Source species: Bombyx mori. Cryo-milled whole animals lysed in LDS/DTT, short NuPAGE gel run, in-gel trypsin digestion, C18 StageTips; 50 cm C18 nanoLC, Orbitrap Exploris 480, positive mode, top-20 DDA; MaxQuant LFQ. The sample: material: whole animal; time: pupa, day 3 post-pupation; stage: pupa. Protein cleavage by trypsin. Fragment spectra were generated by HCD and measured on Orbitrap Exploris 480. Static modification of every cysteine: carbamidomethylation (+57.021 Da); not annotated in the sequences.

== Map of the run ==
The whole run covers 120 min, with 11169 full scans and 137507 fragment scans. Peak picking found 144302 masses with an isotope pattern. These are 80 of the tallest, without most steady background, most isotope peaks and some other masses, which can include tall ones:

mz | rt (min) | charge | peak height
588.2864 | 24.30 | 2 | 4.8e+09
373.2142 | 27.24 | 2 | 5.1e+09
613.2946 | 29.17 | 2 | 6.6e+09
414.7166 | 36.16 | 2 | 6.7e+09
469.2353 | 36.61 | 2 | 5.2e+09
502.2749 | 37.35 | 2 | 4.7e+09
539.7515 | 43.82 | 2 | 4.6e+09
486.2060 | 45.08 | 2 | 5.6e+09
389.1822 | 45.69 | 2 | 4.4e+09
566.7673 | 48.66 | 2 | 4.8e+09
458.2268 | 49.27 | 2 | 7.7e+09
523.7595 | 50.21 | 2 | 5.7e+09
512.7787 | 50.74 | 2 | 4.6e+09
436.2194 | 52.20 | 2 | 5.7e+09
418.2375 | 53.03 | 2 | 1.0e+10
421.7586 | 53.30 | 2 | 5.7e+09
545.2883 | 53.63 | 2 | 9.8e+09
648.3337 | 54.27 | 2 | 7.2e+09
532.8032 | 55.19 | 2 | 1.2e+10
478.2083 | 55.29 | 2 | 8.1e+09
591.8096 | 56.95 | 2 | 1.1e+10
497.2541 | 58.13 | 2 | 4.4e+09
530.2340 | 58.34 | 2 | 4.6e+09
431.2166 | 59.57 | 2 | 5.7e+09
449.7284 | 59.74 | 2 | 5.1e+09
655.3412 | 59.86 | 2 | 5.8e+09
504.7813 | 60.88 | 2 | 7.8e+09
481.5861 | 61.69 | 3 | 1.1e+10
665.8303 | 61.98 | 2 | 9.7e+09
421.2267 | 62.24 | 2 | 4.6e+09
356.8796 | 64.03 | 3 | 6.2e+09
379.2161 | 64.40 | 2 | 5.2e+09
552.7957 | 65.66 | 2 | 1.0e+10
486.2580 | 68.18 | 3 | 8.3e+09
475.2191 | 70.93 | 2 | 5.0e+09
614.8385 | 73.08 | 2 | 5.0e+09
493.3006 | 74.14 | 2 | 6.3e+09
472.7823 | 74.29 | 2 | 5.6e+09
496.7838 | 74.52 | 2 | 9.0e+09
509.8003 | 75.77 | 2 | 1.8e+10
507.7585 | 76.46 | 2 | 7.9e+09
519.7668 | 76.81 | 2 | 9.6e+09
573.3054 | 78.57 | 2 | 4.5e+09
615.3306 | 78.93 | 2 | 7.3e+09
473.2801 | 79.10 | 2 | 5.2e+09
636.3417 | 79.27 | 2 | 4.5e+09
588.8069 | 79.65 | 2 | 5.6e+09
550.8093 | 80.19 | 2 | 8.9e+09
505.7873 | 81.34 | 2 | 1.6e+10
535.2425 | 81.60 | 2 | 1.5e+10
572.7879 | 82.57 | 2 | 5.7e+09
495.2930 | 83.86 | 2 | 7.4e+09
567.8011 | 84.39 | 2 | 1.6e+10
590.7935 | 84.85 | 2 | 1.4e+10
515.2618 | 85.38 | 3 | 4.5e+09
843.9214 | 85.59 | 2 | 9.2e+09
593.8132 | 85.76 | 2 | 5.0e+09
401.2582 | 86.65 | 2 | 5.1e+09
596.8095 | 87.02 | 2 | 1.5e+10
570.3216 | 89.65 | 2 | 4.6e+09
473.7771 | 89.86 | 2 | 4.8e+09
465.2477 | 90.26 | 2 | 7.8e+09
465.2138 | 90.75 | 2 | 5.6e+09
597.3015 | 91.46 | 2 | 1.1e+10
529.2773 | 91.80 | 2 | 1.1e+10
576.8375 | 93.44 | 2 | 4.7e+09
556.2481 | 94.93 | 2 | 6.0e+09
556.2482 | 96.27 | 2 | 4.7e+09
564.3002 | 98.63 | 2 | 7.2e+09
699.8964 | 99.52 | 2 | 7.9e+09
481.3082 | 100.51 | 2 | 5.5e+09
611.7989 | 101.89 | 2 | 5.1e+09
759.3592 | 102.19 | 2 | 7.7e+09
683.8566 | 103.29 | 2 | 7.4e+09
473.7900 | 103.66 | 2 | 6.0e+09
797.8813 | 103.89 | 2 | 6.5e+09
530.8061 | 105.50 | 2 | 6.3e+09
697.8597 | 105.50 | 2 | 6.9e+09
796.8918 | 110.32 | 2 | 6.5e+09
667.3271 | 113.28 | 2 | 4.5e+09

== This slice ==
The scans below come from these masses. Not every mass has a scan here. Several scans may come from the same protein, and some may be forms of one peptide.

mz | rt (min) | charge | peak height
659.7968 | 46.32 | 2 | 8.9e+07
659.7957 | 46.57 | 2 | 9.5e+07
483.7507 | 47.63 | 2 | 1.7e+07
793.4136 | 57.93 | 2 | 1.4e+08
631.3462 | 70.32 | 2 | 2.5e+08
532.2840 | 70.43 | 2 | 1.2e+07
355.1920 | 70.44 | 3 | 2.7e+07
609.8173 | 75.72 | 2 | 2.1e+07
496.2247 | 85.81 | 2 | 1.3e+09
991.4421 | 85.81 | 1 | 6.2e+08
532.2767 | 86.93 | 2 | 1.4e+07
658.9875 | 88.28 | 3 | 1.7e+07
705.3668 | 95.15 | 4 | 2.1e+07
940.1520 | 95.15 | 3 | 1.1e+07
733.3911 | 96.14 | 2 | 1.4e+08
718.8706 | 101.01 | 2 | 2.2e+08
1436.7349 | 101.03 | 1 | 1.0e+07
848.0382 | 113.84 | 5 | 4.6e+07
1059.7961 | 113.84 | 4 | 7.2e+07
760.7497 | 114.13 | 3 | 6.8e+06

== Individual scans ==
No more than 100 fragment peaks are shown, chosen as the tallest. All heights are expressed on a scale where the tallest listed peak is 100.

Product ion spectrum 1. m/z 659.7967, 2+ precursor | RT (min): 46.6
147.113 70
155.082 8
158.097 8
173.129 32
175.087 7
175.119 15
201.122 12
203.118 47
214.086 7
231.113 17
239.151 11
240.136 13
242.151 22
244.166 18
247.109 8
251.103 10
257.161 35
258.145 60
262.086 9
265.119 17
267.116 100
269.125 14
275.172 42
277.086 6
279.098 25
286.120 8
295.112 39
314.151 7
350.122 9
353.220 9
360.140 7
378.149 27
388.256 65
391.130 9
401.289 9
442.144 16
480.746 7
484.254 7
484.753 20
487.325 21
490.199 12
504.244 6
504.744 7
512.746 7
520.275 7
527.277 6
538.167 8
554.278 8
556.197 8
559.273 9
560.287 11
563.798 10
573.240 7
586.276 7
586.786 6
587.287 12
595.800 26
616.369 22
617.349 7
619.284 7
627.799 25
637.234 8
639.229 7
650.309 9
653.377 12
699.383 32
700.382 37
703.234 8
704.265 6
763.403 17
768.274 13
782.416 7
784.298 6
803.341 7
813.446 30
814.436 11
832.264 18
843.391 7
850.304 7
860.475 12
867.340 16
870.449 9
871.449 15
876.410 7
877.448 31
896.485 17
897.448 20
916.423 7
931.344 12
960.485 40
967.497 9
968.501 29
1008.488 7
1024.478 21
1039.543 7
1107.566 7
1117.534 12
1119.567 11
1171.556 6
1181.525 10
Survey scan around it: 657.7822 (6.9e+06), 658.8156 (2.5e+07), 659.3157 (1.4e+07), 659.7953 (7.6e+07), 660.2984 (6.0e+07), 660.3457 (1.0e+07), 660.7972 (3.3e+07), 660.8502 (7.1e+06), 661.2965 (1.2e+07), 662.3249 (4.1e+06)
Candidates:
- M[Dioxidation]FMNM[Oxidation]EVLQK, probability 80%
- MFM[Dioxidation]NM[Oxidation]EVLQK, probability 10%
These differ only in where the modification sits.
Fragment assignments (top candidate): y1 (147.11), y2-H2O (257.16), y2-NH3 (258.15), y2 (275.17), y3 (388.26), NM[Oxidation]E internal (391.13), b3 (442.14), y4 (487.33), NM[Oxidation]EV internal (490.20), y8^2 (504.74), b4 (556.20), y5 (616.37), precursor-CH4SO^2 (627.80), b5-CH4SO (639.23), b5 (703.23), y6 (763.40), b6-CH4SO (768.27), y7-CH4SO (813.45), b6 (832.26), b7-CH4SO (867.34), y7 (877.45), b7 (931.34), y8 (1008.49)

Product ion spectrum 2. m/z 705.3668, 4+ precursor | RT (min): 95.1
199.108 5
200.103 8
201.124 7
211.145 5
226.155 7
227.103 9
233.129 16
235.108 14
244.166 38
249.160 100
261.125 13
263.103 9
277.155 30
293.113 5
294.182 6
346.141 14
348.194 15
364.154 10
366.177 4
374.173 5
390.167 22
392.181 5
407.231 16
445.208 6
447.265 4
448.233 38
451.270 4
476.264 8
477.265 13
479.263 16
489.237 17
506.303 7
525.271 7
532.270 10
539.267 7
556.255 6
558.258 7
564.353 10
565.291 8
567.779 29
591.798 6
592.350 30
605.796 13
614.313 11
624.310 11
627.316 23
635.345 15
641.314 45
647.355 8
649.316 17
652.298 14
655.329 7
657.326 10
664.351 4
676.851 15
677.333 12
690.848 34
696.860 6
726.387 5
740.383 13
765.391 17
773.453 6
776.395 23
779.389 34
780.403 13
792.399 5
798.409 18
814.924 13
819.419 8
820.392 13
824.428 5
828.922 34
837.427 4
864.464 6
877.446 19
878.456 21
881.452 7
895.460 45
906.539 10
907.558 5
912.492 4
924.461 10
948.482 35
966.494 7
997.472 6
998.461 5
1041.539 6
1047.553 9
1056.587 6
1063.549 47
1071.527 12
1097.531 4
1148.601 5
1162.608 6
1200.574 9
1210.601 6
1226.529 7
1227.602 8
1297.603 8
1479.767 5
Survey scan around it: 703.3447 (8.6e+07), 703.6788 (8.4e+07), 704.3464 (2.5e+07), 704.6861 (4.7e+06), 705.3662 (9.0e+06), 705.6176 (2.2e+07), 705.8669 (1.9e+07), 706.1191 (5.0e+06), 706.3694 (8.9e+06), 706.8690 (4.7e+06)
Candidates:
- YIAVIQRPDCHGFVVPAPYEVYPK, probability 99%
Fragment assignments: y2-H2O (226.16), PY-CO internal (233.13), y2 (244.17), a2 (249.16), PY internal (261.13), b2 (277.16), YE internal (293.11), b3 (348.19), YEV-H2O internal (374.17), PYE internal (390.17), YEV internal (392.18), y3 (407.23), b4 (447.27), y7^2 (448.23), PYEV internal (489.24), y4 (506.30), PAPYE internal (558.26), y5 (635.35), PYEVY internal (652.30), PAPYEV internal (657.33), b11^2 (677.33), b13^2 (779.39), y6-H2O (780.40), y6 (798.41), y21^3 (824.43), b14^2 (828.92), y7-H2O (877.45), b15^2 (878.46), y7 (895.46), y8-H2O (948.48), y8 (966.49), b9 (1056.59), y9 (1063.55), y10 (1162.61)

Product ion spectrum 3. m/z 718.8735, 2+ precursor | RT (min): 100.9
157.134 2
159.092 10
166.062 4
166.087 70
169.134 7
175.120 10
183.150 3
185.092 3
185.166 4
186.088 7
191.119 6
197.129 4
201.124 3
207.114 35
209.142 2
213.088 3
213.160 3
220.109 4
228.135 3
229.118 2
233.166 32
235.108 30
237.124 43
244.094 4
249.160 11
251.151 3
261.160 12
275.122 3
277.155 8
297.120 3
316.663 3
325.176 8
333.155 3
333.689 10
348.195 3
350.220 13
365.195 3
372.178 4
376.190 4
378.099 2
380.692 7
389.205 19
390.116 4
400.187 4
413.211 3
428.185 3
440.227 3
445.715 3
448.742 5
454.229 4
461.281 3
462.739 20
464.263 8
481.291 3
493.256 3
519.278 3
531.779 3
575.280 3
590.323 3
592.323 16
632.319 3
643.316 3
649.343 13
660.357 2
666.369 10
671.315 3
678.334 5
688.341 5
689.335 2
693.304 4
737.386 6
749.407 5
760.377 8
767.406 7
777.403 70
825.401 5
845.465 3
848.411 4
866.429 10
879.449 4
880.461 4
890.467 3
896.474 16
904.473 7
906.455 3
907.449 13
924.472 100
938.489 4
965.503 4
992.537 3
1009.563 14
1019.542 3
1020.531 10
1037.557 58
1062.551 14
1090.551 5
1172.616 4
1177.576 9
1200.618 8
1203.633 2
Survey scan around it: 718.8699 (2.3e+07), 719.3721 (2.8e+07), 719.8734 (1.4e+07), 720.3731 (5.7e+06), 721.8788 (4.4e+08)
Candidates:
- VHLNQGQFLYAF, probability 98%
Fragment assignments: y1 (166.09), QG internal (186.09), YA-CO internal (207.11), a2 (209.14), LN internal (228.14), FL-CO internal (233.17), YA internal (235.11), y2 (237.12), LY-CO internal (249.16), HL internal (251.15), FL internal (261.16), LY internal (277.16), b6-NH3^2 (316.66), b6^2 (325.18), GQF internal (333.16), LYA internal (348.20), b3 (350.22), HLN internal (365.20), b7-NH3^2 (380.69), b7^2 (389.21), y3 (400.19), b8-NH3^2 (454.23), b8^2 (462.74), b4 (464.26), HLNQ internal (493.26), b9^2 (519.28), b5 (592.32), b6-NH3 (632.32), b6 (649.34), a7 (749.41), b7-NH3 (760.38), b7 (777.40), a8 (896.47), b8-H2O (906.46), b8-NH3 (907.45), b8 (924.47), a9 (1009.56), b9-H2O (1019.54), b9-NH3 (1020.53), b9 (1037.56), b10 (1200.62)

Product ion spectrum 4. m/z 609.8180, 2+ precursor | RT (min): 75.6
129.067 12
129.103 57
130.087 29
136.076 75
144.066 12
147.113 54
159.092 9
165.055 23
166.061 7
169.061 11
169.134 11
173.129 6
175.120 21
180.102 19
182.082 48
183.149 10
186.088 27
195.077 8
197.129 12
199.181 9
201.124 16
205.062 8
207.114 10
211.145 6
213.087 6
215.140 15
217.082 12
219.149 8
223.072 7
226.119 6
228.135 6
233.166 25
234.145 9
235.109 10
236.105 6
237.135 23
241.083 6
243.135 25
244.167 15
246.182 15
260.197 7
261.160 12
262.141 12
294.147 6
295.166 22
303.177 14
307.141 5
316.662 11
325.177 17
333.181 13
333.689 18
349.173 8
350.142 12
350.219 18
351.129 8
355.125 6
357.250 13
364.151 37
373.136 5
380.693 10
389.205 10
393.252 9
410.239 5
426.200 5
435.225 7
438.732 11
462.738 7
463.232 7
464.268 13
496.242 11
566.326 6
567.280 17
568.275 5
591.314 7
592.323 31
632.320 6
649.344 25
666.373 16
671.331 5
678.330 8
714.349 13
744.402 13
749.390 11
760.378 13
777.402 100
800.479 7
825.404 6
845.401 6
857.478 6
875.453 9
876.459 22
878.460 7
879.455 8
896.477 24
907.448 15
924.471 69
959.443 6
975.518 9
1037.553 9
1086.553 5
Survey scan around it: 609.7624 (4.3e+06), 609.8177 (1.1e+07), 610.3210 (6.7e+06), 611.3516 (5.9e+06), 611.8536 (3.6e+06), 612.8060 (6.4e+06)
Against scan 3, the neutral mass is about 218.11 Da lighter. The peaks in common include that scan's b5, b6, b6^2, b7, b7^2, b8, b8^2 and b9. Moved by the same mass: scan 3's y3 to 182.08 (y1 here).
Candidates:
- VHLNQGQFLY, probability 99%
Fragment assignments: imm. Y (136.08), y1 (182.08), b2 (237.14), y2 (295.17), b6-NH3^2 (316.66), b6^2 (325.18), b3 (350.22), b7-NH3^2 (380.69), b7^2 (389.21), b8^2 (462.74), b4 (464.27), b5 (592.32), b6-NH3 (632.32), b6 (649.34), b7-NH3 (760.38), b7 (777.40), a8 (896.48), b8-NH3 (907.45), b8 (924.47), b9 (1037.55)

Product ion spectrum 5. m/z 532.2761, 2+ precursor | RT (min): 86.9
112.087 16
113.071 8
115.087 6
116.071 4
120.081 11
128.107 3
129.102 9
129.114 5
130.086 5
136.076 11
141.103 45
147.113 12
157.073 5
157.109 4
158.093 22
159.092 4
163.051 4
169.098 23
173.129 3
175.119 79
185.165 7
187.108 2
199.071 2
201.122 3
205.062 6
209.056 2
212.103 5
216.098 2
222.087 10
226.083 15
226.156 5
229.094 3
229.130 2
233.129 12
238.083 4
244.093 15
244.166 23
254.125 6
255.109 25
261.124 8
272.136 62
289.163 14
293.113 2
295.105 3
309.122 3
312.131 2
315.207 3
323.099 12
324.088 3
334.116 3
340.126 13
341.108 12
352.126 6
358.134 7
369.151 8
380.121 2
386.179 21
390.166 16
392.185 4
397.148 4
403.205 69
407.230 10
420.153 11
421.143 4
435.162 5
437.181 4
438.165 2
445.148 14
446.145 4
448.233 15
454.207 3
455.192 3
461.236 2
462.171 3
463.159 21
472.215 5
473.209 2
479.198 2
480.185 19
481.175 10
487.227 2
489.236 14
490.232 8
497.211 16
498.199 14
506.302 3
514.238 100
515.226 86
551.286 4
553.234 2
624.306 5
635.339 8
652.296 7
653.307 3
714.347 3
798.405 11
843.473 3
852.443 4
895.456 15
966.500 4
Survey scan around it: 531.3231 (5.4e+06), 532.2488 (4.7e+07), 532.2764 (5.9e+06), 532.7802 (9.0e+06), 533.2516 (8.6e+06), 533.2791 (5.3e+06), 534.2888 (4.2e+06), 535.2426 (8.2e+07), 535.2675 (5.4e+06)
Against scan 2, the neutral mass is about 1754.90 Da lighter. Recurring here: that scan's y2, y3, y4, y5, y6, y7, y7^2 and y8.
Candidates:
- PAPYEVYPK, probability 99%
Fragment assignments: y1-H2O (129.10), y1-NH3 (130.09), imm. Y (136.08), a2 (141.10), y1 (147.11), b2 (169.10), y2-H2O (226.16), y2 (244.17), y3 (407.23), y7^2 (448.23), y4 (506.30), y5 (635.34), y6 (798.41), y7 (895.46), y8 (966.50)

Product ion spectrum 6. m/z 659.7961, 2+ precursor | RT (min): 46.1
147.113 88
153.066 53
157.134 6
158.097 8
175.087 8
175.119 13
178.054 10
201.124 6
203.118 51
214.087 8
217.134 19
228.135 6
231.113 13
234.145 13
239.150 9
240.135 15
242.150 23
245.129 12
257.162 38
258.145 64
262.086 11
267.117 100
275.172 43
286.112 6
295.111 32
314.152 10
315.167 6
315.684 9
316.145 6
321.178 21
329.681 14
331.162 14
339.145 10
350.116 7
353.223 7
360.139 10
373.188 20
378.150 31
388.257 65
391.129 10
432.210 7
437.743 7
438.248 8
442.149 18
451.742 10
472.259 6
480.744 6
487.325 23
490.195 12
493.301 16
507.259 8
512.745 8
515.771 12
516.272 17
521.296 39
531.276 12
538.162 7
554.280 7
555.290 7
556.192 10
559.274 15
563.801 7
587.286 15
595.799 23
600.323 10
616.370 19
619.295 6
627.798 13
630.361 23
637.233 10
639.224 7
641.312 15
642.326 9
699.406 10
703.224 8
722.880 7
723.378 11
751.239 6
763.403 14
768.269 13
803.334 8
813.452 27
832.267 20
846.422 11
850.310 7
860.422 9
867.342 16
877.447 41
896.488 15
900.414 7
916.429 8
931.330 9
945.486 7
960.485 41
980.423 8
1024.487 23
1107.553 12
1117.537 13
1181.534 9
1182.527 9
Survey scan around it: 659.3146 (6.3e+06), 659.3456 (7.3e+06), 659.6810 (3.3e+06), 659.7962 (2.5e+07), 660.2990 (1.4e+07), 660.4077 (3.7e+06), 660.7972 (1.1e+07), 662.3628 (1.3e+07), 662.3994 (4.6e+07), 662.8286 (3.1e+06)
Candidates:
- MFM[Dioxidation]NM[Oxidation]EVLQK, probability 85%
Fragment assignments: y1 (147.11), y2-H2O (257.16), y2-NH3 (258.15), y2 (275.17), y3 (388.26), NM[Oxidation]E internal (391.13), b3 (442.15), y4 (487.33), NM[Oxidation]EV internal (490.20), b4 (556.19), y5 (616.37), precursor-CH4SO^2 (627.80), b5-CH4SO (639.22), y6-CH4SO (699.41), b5 (703.22), y6 (763.40), b6-CH4SO (768.27), y7-CH4SO (813.45), b6 (832.27), y7-NH3 (860.42), b7-CH4SO (867.34), y7 (877.45), b7 (931.33), b8-CH4SO (980.42)

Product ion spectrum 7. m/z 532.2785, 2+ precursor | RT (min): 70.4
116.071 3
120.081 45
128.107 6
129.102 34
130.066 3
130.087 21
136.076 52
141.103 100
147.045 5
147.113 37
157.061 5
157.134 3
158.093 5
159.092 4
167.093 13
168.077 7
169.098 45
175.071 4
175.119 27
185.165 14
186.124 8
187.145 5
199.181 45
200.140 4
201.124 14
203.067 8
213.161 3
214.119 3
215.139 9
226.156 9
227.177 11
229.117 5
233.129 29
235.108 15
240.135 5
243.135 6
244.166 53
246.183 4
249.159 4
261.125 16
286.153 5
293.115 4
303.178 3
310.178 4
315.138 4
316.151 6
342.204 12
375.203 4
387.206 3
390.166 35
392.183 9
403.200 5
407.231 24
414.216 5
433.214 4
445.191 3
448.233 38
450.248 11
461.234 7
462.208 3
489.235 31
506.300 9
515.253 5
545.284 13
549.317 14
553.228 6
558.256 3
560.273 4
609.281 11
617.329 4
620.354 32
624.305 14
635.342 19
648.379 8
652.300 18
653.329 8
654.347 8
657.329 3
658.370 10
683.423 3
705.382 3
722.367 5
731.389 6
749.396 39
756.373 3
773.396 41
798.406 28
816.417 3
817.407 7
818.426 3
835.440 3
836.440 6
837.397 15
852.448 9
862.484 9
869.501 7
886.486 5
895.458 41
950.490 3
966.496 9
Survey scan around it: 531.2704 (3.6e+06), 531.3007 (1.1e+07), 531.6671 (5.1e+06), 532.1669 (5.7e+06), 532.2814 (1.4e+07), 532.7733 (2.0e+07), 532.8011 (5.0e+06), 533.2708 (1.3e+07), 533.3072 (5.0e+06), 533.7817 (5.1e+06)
Same precursor as scan 5, but 16 min earlier. Shared peaks include scan 5's y2, y3, y4, y5, y6, y7, y7^2 and y8.
Candidates:
- PAPYEVYPK, probability 99%
Fragment assignments: y1-H2O (129.10), y1-NH3 (130.09), imm. Y (136.08), a2 (141.10), y1 (147.11), b2 (169.10), y2-H2O (226.16), y2 (244.17), PYE internal (390.17), YEV internal (392.18), y3 (407.23), y7^2 (448.23), PYEV internal (489.24), y4 (506.30), b5 (558.26), y5-H2O (617.33), y5 (635.34), PYEVY internal (652.30), b6 (657.33), y6 (798.41), y7 (895.46), y8 (966.50)

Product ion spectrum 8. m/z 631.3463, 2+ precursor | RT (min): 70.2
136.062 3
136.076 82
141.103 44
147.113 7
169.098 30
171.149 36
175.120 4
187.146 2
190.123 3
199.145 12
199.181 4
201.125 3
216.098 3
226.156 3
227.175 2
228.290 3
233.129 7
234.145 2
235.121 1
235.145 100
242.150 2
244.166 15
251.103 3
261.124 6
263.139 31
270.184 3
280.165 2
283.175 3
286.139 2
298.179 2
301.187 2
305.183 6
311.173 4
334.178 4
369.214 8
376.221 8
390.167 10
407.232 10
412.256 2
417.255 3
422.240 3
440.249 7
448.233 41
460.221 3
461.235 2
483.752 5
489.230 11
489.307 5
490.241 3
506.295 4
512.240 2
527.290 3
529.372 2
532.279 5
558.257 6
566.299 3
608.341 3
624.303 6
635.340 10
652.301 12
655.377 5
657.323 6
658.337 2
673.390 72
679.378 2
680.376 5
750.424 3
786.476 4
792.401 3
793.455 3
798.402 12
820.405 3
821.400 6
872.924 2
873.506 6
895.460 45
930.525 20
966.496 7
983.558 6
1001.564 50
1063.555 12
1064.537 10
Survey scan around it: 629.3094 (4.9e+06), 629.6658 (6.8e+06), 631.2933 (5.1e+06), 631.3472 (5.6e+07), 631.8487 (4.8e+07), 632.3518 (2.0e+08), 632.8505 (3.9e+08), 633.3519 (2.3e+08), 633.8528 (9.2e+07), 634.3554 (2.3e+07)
Against scan 7, the neutral mass is about 198.14 Da heavier. Recurring here: that scan's y2, y3, y4, y5, y6, y7, y7^2 and y8.
Candidates:
- VVPAPYEVYPK, probability 99%
Fragment assignments: imm. Y (136.08), y1 (147.11), a2 (171.15), b2 (199.15), y2-H2O (226.16), y2 (244.17), PYE internal (390.17), y3 (407.23), y7^2 (448.23), y8^2 (483.75), y4 (506.30), y9^2 (532.28), PAPYE internal (558.26), y5 (635.34), PYEVY internal (652.30), PAPYEV internal (657.32), y6 (798.40), y7 (895.46), y8 (966.50), y9 (1063.56)

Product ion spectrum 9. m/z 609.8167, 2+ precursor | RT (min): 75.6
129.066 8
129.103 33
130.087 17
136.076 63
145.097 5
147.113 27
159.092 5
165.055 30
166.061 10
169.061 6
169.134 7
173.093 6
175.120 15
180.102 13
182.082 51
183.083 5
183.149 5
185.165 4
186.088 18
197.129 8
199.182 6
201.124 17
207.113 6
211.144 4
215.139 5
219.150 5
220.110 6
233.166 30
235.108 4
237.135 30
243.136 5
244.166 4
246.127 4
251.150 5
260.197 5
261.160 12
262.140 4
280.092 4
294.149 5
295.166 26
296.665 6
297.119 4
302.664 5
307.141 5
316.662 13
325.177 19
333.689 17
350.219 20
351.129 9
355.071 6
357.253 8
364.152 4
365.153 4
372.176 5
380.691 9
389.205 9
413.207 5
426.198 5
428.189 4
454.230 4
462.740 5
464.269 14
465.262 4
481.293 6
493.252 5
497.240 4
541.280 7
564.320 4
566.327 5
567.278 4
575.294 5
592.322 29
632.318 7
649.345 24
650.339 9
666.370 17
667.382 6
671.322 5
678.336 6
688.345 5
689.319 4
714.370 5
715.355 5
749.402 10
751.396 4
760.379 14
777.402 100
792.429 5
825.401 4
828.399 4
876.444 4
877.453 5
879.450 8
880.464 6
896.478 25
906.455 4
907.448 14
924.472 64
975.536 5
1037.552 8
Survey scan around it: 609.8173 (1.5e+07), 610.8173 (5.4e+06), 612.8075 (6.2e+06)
The same precursor as scan 4 and at about the same time. The peaks in common include that scan's b6^2, b7, b7^2, b8, b8^2, b9, y1 and y2.
Candidates:
- VHLNQGQFLY, probability 99%
Fragment assignments: imm. Y (136.08), y1 (182.08), y1 isotope (183.08), QG internal (186.09), FL-CO internal (233.17), b2 (237.14), HL internal (251.15), FL internal (261.16), y2 (295.17), b5^2 (296.67), b6-NH3^2 (316.66), b6^2 (325.18), b3 (350.22), b7-NH3^2 (380.69), b7^2 (389.21), NQGQ internal (428.19), b8-NH3^2 (454.23), b8^2 (462.74), HLNQ internal (493.25), b5-NH3 (575.29), b5 (592.32), b6-NH3 (632.32), b6 (649.35), a7 (749.40), b7-NH3 (760.38), b7 (777.40), a8 (896.48), b8-H2O (906.46), b8-NH3 (907.45), b8 (924.47), b9 (1037.55)

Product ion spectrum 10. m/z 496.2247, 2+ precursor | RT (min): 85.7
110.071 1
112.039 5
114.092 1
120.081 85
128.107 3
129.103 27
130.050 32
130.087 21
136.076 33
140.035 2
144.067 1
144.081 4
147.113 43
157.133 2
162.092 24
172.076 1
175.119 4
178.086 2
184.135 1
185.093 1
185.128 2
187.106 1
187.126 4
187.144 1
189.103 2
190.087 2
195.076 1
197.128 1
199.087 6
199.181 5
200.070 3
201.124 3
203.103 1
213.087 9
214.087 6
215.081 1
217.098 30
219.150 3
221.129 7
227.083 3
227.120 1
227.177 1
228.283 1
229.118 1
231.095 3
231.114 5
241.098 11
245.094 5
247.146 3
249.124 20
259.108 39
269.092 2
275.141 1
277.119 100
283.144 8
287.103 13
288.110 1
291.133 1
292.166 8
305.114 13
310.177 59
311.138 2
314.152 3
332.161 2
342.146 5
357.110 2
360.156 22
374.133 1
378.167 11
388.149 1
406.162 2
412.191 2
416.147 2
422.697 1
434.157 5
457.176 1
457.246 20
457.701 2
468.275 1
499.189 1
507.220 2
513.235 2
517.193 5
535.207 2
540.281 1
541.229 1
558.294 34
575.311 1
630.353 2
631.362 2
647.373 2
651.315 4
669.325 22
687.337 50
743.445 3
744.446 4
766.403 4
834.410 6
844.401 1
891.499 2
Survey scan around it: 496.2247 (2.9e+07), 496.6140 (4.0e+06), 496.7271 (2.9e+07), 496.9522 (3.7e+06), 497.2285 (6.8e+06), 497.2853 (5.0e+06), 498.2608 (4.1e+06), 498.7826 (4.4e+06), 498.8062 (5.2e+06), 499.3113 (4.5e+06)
Candidates:
- [Acetyl]-DFETFYK, probability 85%
Fragment assignments: imm. F (120.08), y1-H2O (129.10), a1 (130.05), y1-NH3 (130.09), imm. Y (136.08), y1 (147.11), TF-CO internal (221.13), TF-H2O internal (231.11), TF internal (249.12), a2 (277.12), FY-CO internal (283.14), b2-H2O (287.10), y2-H2O (292.17), b2 (305.11), y2 (310.18), FY internal (311.14), FET-H2O internal (360.16), FET internal (378.17), a3 (406.16), b3-H2O (416.15), b3 (434.16), y3 (457.25), b4-H2O (517.19), b4 (535.21), y4-H2O (540.28), ETFY internal (541.23), y4 (558.29), y5-H2O (669.33), y5 (687.34), y6 (834.41)

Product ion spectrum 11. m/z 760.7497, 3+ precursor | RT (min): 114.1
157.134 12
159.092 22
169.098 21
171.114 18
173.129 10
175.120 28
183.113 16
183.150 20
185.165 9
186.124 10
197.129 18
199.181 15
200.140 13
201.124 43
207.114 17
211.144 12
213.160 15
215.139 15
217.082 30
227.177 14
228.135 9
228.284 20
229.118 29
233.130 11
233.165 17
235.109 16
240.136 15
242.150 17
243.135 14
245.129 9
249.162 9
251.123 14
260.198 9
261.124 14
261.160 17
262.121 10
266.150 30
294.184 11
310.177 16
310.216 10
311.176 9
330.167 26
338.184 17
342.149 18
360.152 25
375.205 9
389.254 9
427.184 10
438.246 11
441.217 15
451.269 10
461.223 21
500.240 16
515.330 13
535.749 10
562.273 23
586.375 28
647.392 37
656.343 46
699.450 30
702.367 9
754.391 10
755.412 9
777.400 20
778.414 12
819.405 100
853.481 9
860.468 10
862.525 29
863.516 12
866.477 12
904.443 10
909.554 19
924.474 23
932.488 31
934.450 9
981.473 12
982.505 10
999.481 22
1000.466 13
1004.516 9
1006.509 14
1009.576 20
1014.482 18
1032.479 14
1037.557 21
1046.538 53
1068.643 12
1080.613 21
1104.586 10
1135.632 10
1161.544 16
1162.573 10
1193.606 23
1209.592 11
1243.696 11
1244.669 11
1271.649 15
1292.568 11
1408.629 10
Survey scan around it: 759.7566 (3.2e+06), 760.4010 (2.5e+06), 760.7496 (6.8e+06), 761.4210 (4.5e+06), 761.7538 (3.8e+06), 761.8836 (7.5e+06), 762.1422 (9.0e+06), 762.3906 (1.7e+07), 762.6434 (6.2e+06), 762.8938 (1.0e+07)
Against scan 3, the neutral mass is about 843.49 Da heavier. Shared peaks include that scan's b7, b8 and b9. Shifted by that mass: scan 3's y1 to 1009.58 (y8 here), y2 to 1080.61 (y9 here), y3 to 1243.70 (y10 here).
Candidates:
- VHLNQGQFLYAFYIAVIQR, probability 90%
Fragment assignments: y1 (175.12), y4 (515.33), y5 (586.38), y6 (699.45), b7 (777.40), y7 (862.53), b8 (924.47), y8 (1009.58), b9 (1037.56), y9 (1080.61), y10 (1243.70), b11 (1271.65)

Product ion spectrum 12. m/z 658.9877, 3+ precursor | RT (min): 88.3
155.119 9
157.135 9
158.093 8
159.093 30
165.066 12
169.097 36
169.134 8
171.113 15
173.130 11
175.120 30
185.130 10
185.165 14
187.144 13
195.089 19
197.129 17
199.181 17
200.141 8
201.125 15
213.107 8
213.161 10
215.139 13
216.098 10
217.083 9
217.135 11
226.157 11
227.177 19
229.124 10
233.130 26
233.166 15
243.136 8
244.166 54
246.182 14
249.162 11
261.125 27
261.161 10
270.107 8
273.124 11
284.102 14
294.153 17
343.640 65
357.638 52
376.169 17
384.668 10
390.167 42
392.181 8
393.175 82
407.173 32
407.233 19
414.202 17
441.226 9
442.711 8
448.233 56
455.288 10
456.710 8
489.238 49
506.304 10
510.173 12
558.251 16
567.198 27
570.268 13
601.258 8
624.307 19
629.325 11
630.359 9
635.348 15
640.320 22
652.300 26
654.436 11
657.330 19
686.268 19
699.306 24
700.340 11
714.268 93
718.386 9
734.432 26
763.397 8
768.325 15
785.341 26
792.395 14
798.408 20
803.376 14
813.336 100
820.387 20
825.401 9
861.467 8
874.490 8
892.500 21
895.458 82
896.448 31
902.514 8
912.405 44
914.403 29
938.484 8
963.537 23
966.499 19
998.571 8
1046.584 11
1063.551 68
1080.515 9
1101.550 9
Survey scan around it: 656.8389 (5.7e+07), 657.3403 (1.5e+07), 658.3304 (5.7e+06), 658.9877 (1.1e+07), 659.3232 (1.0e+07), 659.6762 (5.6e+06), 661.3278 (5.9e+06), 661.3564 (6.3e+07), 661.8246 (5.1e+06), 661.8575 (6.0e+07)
Against scan 8, the neutral mass is about 713.26 Da heavier. Shared peaks include that scan's y3, y4, y5, y6, y7, y7^2, y8 and y9. Shifted by that mass: scan 8's b2 to 912.41 (b8 here).
Candidates:
- PDCHGFVVPAPYEVYPK, probability 99%
Fragment assignments: y2-H2O (226.16), y2 (244.17), b5^2 (284.10), b6^2 (357.64), PYE internal (390.17), YEV internal (392.18), b7^2 (407.17), y3 (407.23), HGFV internal (441.23), y7^2 (448.23), b8^2 (456.71), PYEV internal (489.24), y4 (506.30), b4 (510.17), b5 (567.20), y5 (635.35), PYEVY internal (652.30), PAPYEV internal (657.33), b6 (714.27), a7 (785.34), y6 (798.41), b7 (813.34), y7 (895.46), b8 (912.41), y8 (966.50), y9 (1063.55), b10 (1080.52)

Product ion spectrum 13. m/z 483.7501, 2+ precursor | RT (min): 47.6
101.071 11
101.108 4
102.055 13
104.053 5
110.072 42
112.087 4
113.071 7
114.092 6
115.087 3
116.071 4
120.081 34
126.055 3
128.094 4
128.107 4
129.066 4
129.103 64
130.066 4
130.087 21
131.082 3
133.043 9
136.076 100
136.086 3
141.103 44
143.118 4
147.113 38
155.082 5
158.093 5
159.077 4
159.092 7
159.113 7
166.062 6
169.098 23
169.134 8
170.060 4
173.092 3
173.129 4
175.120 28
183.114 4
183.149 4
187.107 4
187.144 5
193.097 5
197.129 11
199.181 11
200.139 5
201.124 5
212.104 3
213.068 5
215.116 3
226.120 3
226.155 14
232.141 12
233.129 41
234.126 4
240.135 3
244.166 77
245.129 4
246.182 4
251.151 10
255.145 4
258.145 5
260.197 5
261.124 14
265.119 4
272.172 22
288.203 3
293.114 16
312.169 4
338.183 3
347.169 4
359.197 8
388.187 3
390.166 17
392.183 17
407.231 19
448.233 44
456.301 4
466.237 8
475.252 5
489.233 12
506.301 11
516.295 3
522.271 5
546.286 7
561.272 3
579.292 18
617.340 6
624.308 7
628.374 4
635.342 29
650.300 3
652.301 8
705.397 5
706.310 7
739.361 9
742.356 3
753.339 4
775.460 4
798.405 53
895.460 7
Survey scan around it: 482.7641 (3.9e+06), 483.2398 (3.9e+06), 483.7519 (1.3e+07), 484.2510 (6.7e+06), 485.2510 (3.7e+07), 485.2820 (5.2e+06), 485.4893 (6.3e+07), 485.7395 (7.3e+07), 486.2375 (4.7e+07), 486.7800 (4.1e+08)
Compared with scan 5, this peptide measures about 97.05 Da lighter. The peaks in common include that scan's y1, y2, y3, y4, y5, y6, y7 and y7^2.
Candidates:
- APYEVYPK, probability 99%
Fragment assignments: imm. K (101.11), imm. E (102.06), y1-H2O (129.10), y1-NH3 (130.09), imm. Y (136.08), a2 (141.10), y1 (147.11), b2 (169.10), y2-H2O (226.16), y2 (244.17), PYE internal (390.17), YEV internal (392.18), y3 (407.23), y7^2 (448.23), PYEV internal (489.23), y4 (506.30), y5 (635.34), PYEVY internal (652.30), y6 (798.41), y7 (895.46)

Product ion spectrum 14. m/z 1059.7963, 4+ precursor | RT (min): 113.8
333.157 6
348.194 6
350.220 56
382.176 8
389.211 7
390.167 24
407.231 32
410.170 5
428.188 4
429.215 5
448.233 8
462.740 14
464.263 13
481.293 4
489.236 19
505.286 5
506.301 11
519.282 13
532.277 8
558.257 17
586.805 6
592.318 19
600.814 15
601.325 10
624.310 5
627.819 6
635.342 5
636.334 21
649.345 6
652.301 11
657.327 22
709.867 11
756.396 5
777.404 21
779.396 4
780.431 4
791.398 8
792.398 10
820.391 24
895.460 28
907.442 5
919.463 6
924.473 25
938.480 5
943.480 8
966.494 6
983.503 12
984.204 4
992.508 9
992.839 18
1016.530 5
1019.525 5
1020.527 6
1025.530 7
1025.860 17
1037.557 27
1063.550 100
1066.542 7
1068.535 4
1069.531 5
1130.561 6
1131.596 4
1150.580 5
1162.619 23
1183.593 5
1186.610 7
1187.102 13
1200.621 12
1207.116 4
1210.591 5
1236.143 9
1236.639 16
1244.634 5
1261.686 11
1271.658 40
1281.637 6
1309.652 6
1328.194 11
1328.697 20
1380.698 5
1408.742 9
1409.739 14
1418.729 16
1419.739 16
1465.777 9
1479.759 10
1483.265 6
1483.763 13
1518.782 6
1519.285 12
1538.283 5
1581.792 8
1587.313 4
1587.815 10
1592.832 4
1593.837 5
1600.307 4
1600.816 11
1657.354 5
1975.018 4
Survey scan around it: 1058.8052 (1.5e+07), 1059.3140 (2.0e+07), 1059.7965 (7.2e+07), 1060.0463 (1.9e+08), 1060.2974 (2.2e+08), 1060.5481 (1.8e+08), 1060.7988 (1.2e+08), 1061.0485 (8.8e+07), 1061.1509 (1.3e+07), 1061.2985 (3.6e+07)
Compared with scan 2, this peptide measures about 1417.72 Da heavier. Recurring here: scan 2's y3, y4, y5, y7, y7^2, y8, y9 and y10. Shifted by that mass, divided by the ion's charge: that scan's b15^2 to 1587.31 (b27^2 here).
Candidates:
- VHLNQGQFLYAFYIAVIQRPDCHGFVVPAPYEVYPK, probability 99%
Fragment assignments: GQF internal (333.16), LYA internal (348.19), b3 (350.22), YAF internal (382.18), PYE internal (390.17), y3 (407.23), NQGQ internal (428.19), PAPY internal (429.22), y7^2 (448.23), b8^2 (462.74), b4 (464.26), PYEV internal (489.24), y4 (506.30), b9^2 (519.28), y9^2 (532.28), PAPYE internal (558.26), b5 (592.32), b10^2 (600.81), b11-NH3^2 (627.82), y5 (635.34), b11^2 (636.33), b6 (649.35), PYEVY internal (652.30), PAPYEV internal (657.33), b12^2 (709.87), b7 (777.40), b13^2 (791.40), y7 (895.46), b8-NH3 (907.44), b8 (924.47), b24^3 (943.48), y8 (966.49), b25^3 (992.51), b25^3 isotope (992.84), b9-NH3 (1020.53), b26^3 (1025.53), b26^3 isotope (1025.86), b9 (1037.56), y9 (1063.55), y10 (1162.62), b10-NH3 (1183.59), y20^2 (1186.61), y20^2 isotope (1187.10), b10 (1200.62), y21^2 (1236.14), y21^2 isotope (1236.64), y11 (1261.69), b11 (1271.66), y23^2 (1328.19), y23^2 isotope (1328.70), y24^2 (1409.74), b12 (1418.73), b12 isotope (1419.74), y13 (1465.78), y25^2 (1483.27), y25^2 isotope (1483.76), y26^2 (1518.78), y26^2 isotope (1519.29), b13 (1581.79), b27^2 (1587.31), b27^2 isotope (1587.82), y27^2 (1600.31), y27^2 isotope (1600.82)

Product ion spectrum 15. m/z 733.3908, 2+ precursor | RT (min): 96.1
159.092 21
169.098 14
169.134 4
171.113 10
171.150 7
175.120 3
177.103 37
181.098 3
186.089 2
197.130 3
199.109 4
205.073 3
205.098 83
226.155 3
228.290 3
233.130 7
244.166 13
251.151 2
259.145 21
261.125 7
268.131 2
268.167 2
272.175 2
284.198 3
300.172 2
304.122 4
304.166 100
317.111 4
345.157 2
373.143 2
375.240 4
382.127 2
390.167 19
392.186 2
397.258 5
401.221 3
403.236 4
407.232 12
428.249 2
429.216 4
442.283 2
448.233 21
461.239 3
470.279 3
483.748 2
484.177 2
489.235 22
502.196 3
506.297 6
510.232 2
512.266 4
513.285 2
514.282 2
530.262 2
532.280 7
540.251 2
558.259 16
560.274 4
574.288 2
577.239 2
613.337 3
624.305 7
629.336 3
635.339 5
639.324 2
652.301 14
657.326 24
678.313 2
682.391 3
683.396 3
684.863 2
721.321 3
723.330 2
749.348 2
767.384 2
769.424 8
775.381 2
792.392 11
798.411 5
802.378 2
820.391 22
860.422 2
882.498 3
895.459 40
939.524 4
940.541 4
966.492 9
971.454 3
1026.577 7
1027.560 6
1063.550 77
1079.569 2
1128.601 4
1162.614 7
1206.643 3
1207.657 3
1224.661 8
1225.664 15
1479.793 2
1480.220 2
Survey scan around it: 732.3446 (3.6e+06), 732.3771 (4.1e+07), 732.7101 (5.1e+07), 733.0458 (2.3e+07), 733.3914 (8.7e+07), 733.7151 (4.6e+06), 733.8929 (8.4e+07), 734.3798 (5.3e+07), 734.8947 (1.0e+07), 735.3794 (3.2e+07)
Relative to scan 8, this peptide measures about 204.09 Da heavier. Shared peaks include that scan's y5, y6, y7, y7^2, y8, y8^2, y9 and y9^2. Shifted by that mass: that scan's b2 to 403.24 (b4 here).
Candidates:
- GFVVPAPYEVYPK, probability 99%
Fragment assignments: PA internal (169.10), VP-CO internal (169.13), a2 (177.10), VP internal (197.13), b2 (205.10), y2-H2O (226.16), PY-CO internal (233.13), y2 (244.17), PY internal (261.13), VPA internal (268.17), b3 (304.17), a4 (375.24), PYE internal (390.17), YEV internal (392.19), b4 (403.24), y3 (407.23), PAPY internal (429.22), y7^2 (448.23), y8^2 (483.75), PYEV internal (489.24), y4 (506.30), y9^2 (532.28), PAPYE internal (558.26), y5 (635.34), PYEVY internal (652.30), PAPYEV internal (657.33), PYEVYP internal (749.35), y6 (798.41), y7 (895.46), y8 (966.49), y9 (1063.55), y10 (1162.61)

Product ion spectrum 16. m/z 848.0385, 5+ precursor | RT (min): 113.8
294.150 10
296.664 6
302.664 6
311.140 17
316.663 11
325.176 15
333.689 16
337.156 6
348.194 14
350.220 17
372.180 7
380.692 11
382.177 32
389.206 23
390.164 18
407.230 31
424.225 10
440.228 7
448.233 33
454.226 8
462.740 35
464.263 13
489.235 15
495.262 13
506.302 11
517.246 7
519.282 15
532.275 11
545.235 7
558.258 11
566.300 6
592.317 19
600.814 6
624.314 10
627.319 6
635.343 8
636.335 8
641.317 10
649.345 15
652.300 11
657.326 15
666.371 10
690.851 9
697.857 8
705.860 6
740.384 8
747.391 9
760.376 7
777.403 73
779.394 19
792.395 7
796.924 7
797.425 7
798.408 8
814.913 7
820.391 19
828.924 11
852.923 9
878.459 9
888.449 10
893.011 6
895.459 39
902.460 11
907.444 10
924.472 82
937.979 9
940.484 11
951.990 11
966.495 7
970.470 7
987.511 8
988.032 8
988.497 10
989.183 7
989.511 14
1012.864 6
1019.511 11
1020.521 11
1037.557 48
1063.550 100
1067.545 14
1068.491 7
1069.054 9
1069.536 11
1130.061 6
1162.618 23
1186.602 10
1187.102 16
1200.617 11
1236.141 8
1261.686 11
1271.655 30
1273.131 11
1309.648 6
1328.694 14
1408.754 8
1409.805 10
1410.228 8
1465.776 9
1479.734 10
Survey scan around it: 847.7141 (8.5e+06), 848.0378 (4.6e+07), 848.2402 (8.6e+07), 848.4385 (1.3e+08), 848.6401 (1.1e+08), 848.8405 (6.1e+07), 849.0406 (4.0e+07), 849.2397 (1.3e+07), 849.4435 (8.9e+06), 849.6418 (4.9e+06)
Same neutral mass as scan 14, at another charge and at about the same time. Recurring here: that scan's y8, y9, y9^2, y10, y11, y13, y20^2 and y21^2.
Candidates:
- VHLNQGQFLYAFYIAVIQRPDCHGFVVPAPYEVYPK, probability 99%
Fragment assignments: b5^2 (296.66), FY internal (311.14), b6-NH3^2 (316.66), b6^2 (325.18), LYA internal (348.19), b3 (350.22), b7-NH3^2 (380.69), YAF internal (382.18), b7^2 (389.21), PYE internal (390.16), y3 (407.23), FLY internal (424.23), y7^2 (448.23), b8-NH3^2 (454.23), b8^2 (462.74), b4 (464.26), PYEV internal (489.24), FLYA internal (495.26), y4 (506.30), b9^2 (519.28), y9^2 (532.28), PAPYE internal (558.26), b5 (592.32), b10^2 (600.81), y5 (635.34), b11^2 (636.34), b6 (649.35), PYEVY internal (652.30), PAPYEV internal (657.33), b7-NH3 (760.38), b7 (777.40), y6 (798.41), y7 (895.46), b8-NH3 (907.44), b8 (924.47), y8 (966.50), y25^3 (989.18), y25^3 isotope (989.51), y26^3 (1012.86), b9-NH3 (1020.52), b9 (1037.56), y9 (1063.55), y19^2 (1130.06), y10 (1162.62), y20^2 (1186.60), y20^2 isotope (1187.10), b10 (1200.62), y21^2 (1236.14), y11 (1261.69), b11 (1271.66), y12 (1408.75), y13 (1465.78), b25-NH3^2 (1479.73)

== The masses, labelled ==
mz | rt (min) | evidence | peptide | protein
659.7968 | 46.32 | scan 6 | MFM[Dioxidation]NM[Oxidation]EVLQK | SP2
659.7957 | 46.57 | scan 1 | M[Dioxidation]FMNM[Oxidation]EVLQK (site uncertain) | SP2
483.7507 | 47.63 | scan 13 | APYEVYPK | SP2
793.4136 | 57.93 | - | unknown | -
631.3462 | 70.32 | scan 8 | VVPAPYEVYPK | SP2
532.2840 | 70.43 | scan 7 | PAPYEVYPK | SP2
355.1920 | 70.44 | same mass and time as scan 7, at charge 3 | PAPYEVYPK | SP2
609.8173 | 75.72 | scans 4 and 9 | VHLNQGQFLY | SP2
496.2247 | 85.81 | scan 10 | [Acetyl]-DFETFYK | SP2
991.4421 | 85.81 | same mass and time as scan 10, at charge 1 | [Acetyl]-DFETFYK | SP2
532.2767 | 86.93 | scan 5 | PAPYEVYPK | SP2
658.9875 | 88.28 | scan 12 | PDCHGFVVPAPYEVYPK | SP2
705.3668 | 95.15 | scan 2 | YIAVIQRPDCHGFVVPAPYEVYPK | SP2
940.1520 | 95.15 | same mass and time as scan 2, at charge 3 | YIAVIQRPDCHGFVVPAPYEVYPK | SP2
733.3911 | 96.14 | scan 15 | GFVVPAPYEVYPK | SP2
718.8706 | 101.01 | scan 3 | VHLNQGQFLYAF | SP2
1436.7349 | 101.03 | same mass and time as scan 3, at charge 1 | VHLNQGQFLYAF | SP2
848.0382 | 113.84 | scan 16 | VHLNQGQFLYAFYIAVIQRPDCHGFVVPAPYEVYPK | SP2
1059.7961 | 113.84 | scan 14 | VHLNQGQFLYAFYIAVIQRPDCHGFVVPAPYEVYPK | SP2
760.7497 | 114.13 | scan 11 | VHLNQGQFLYAFYIAVIQR | SP2

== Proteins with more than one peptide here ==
- Scans 1, 2, 3, 4, 5, 6, 7, 8, 9, 10, 11, 12, 13, 14, 15 and 16: 12 peptides of Sex-specific storage-protein 2 (SP2, P20613). These scans cover residues 120-126 and 133-178 of its 704 residues.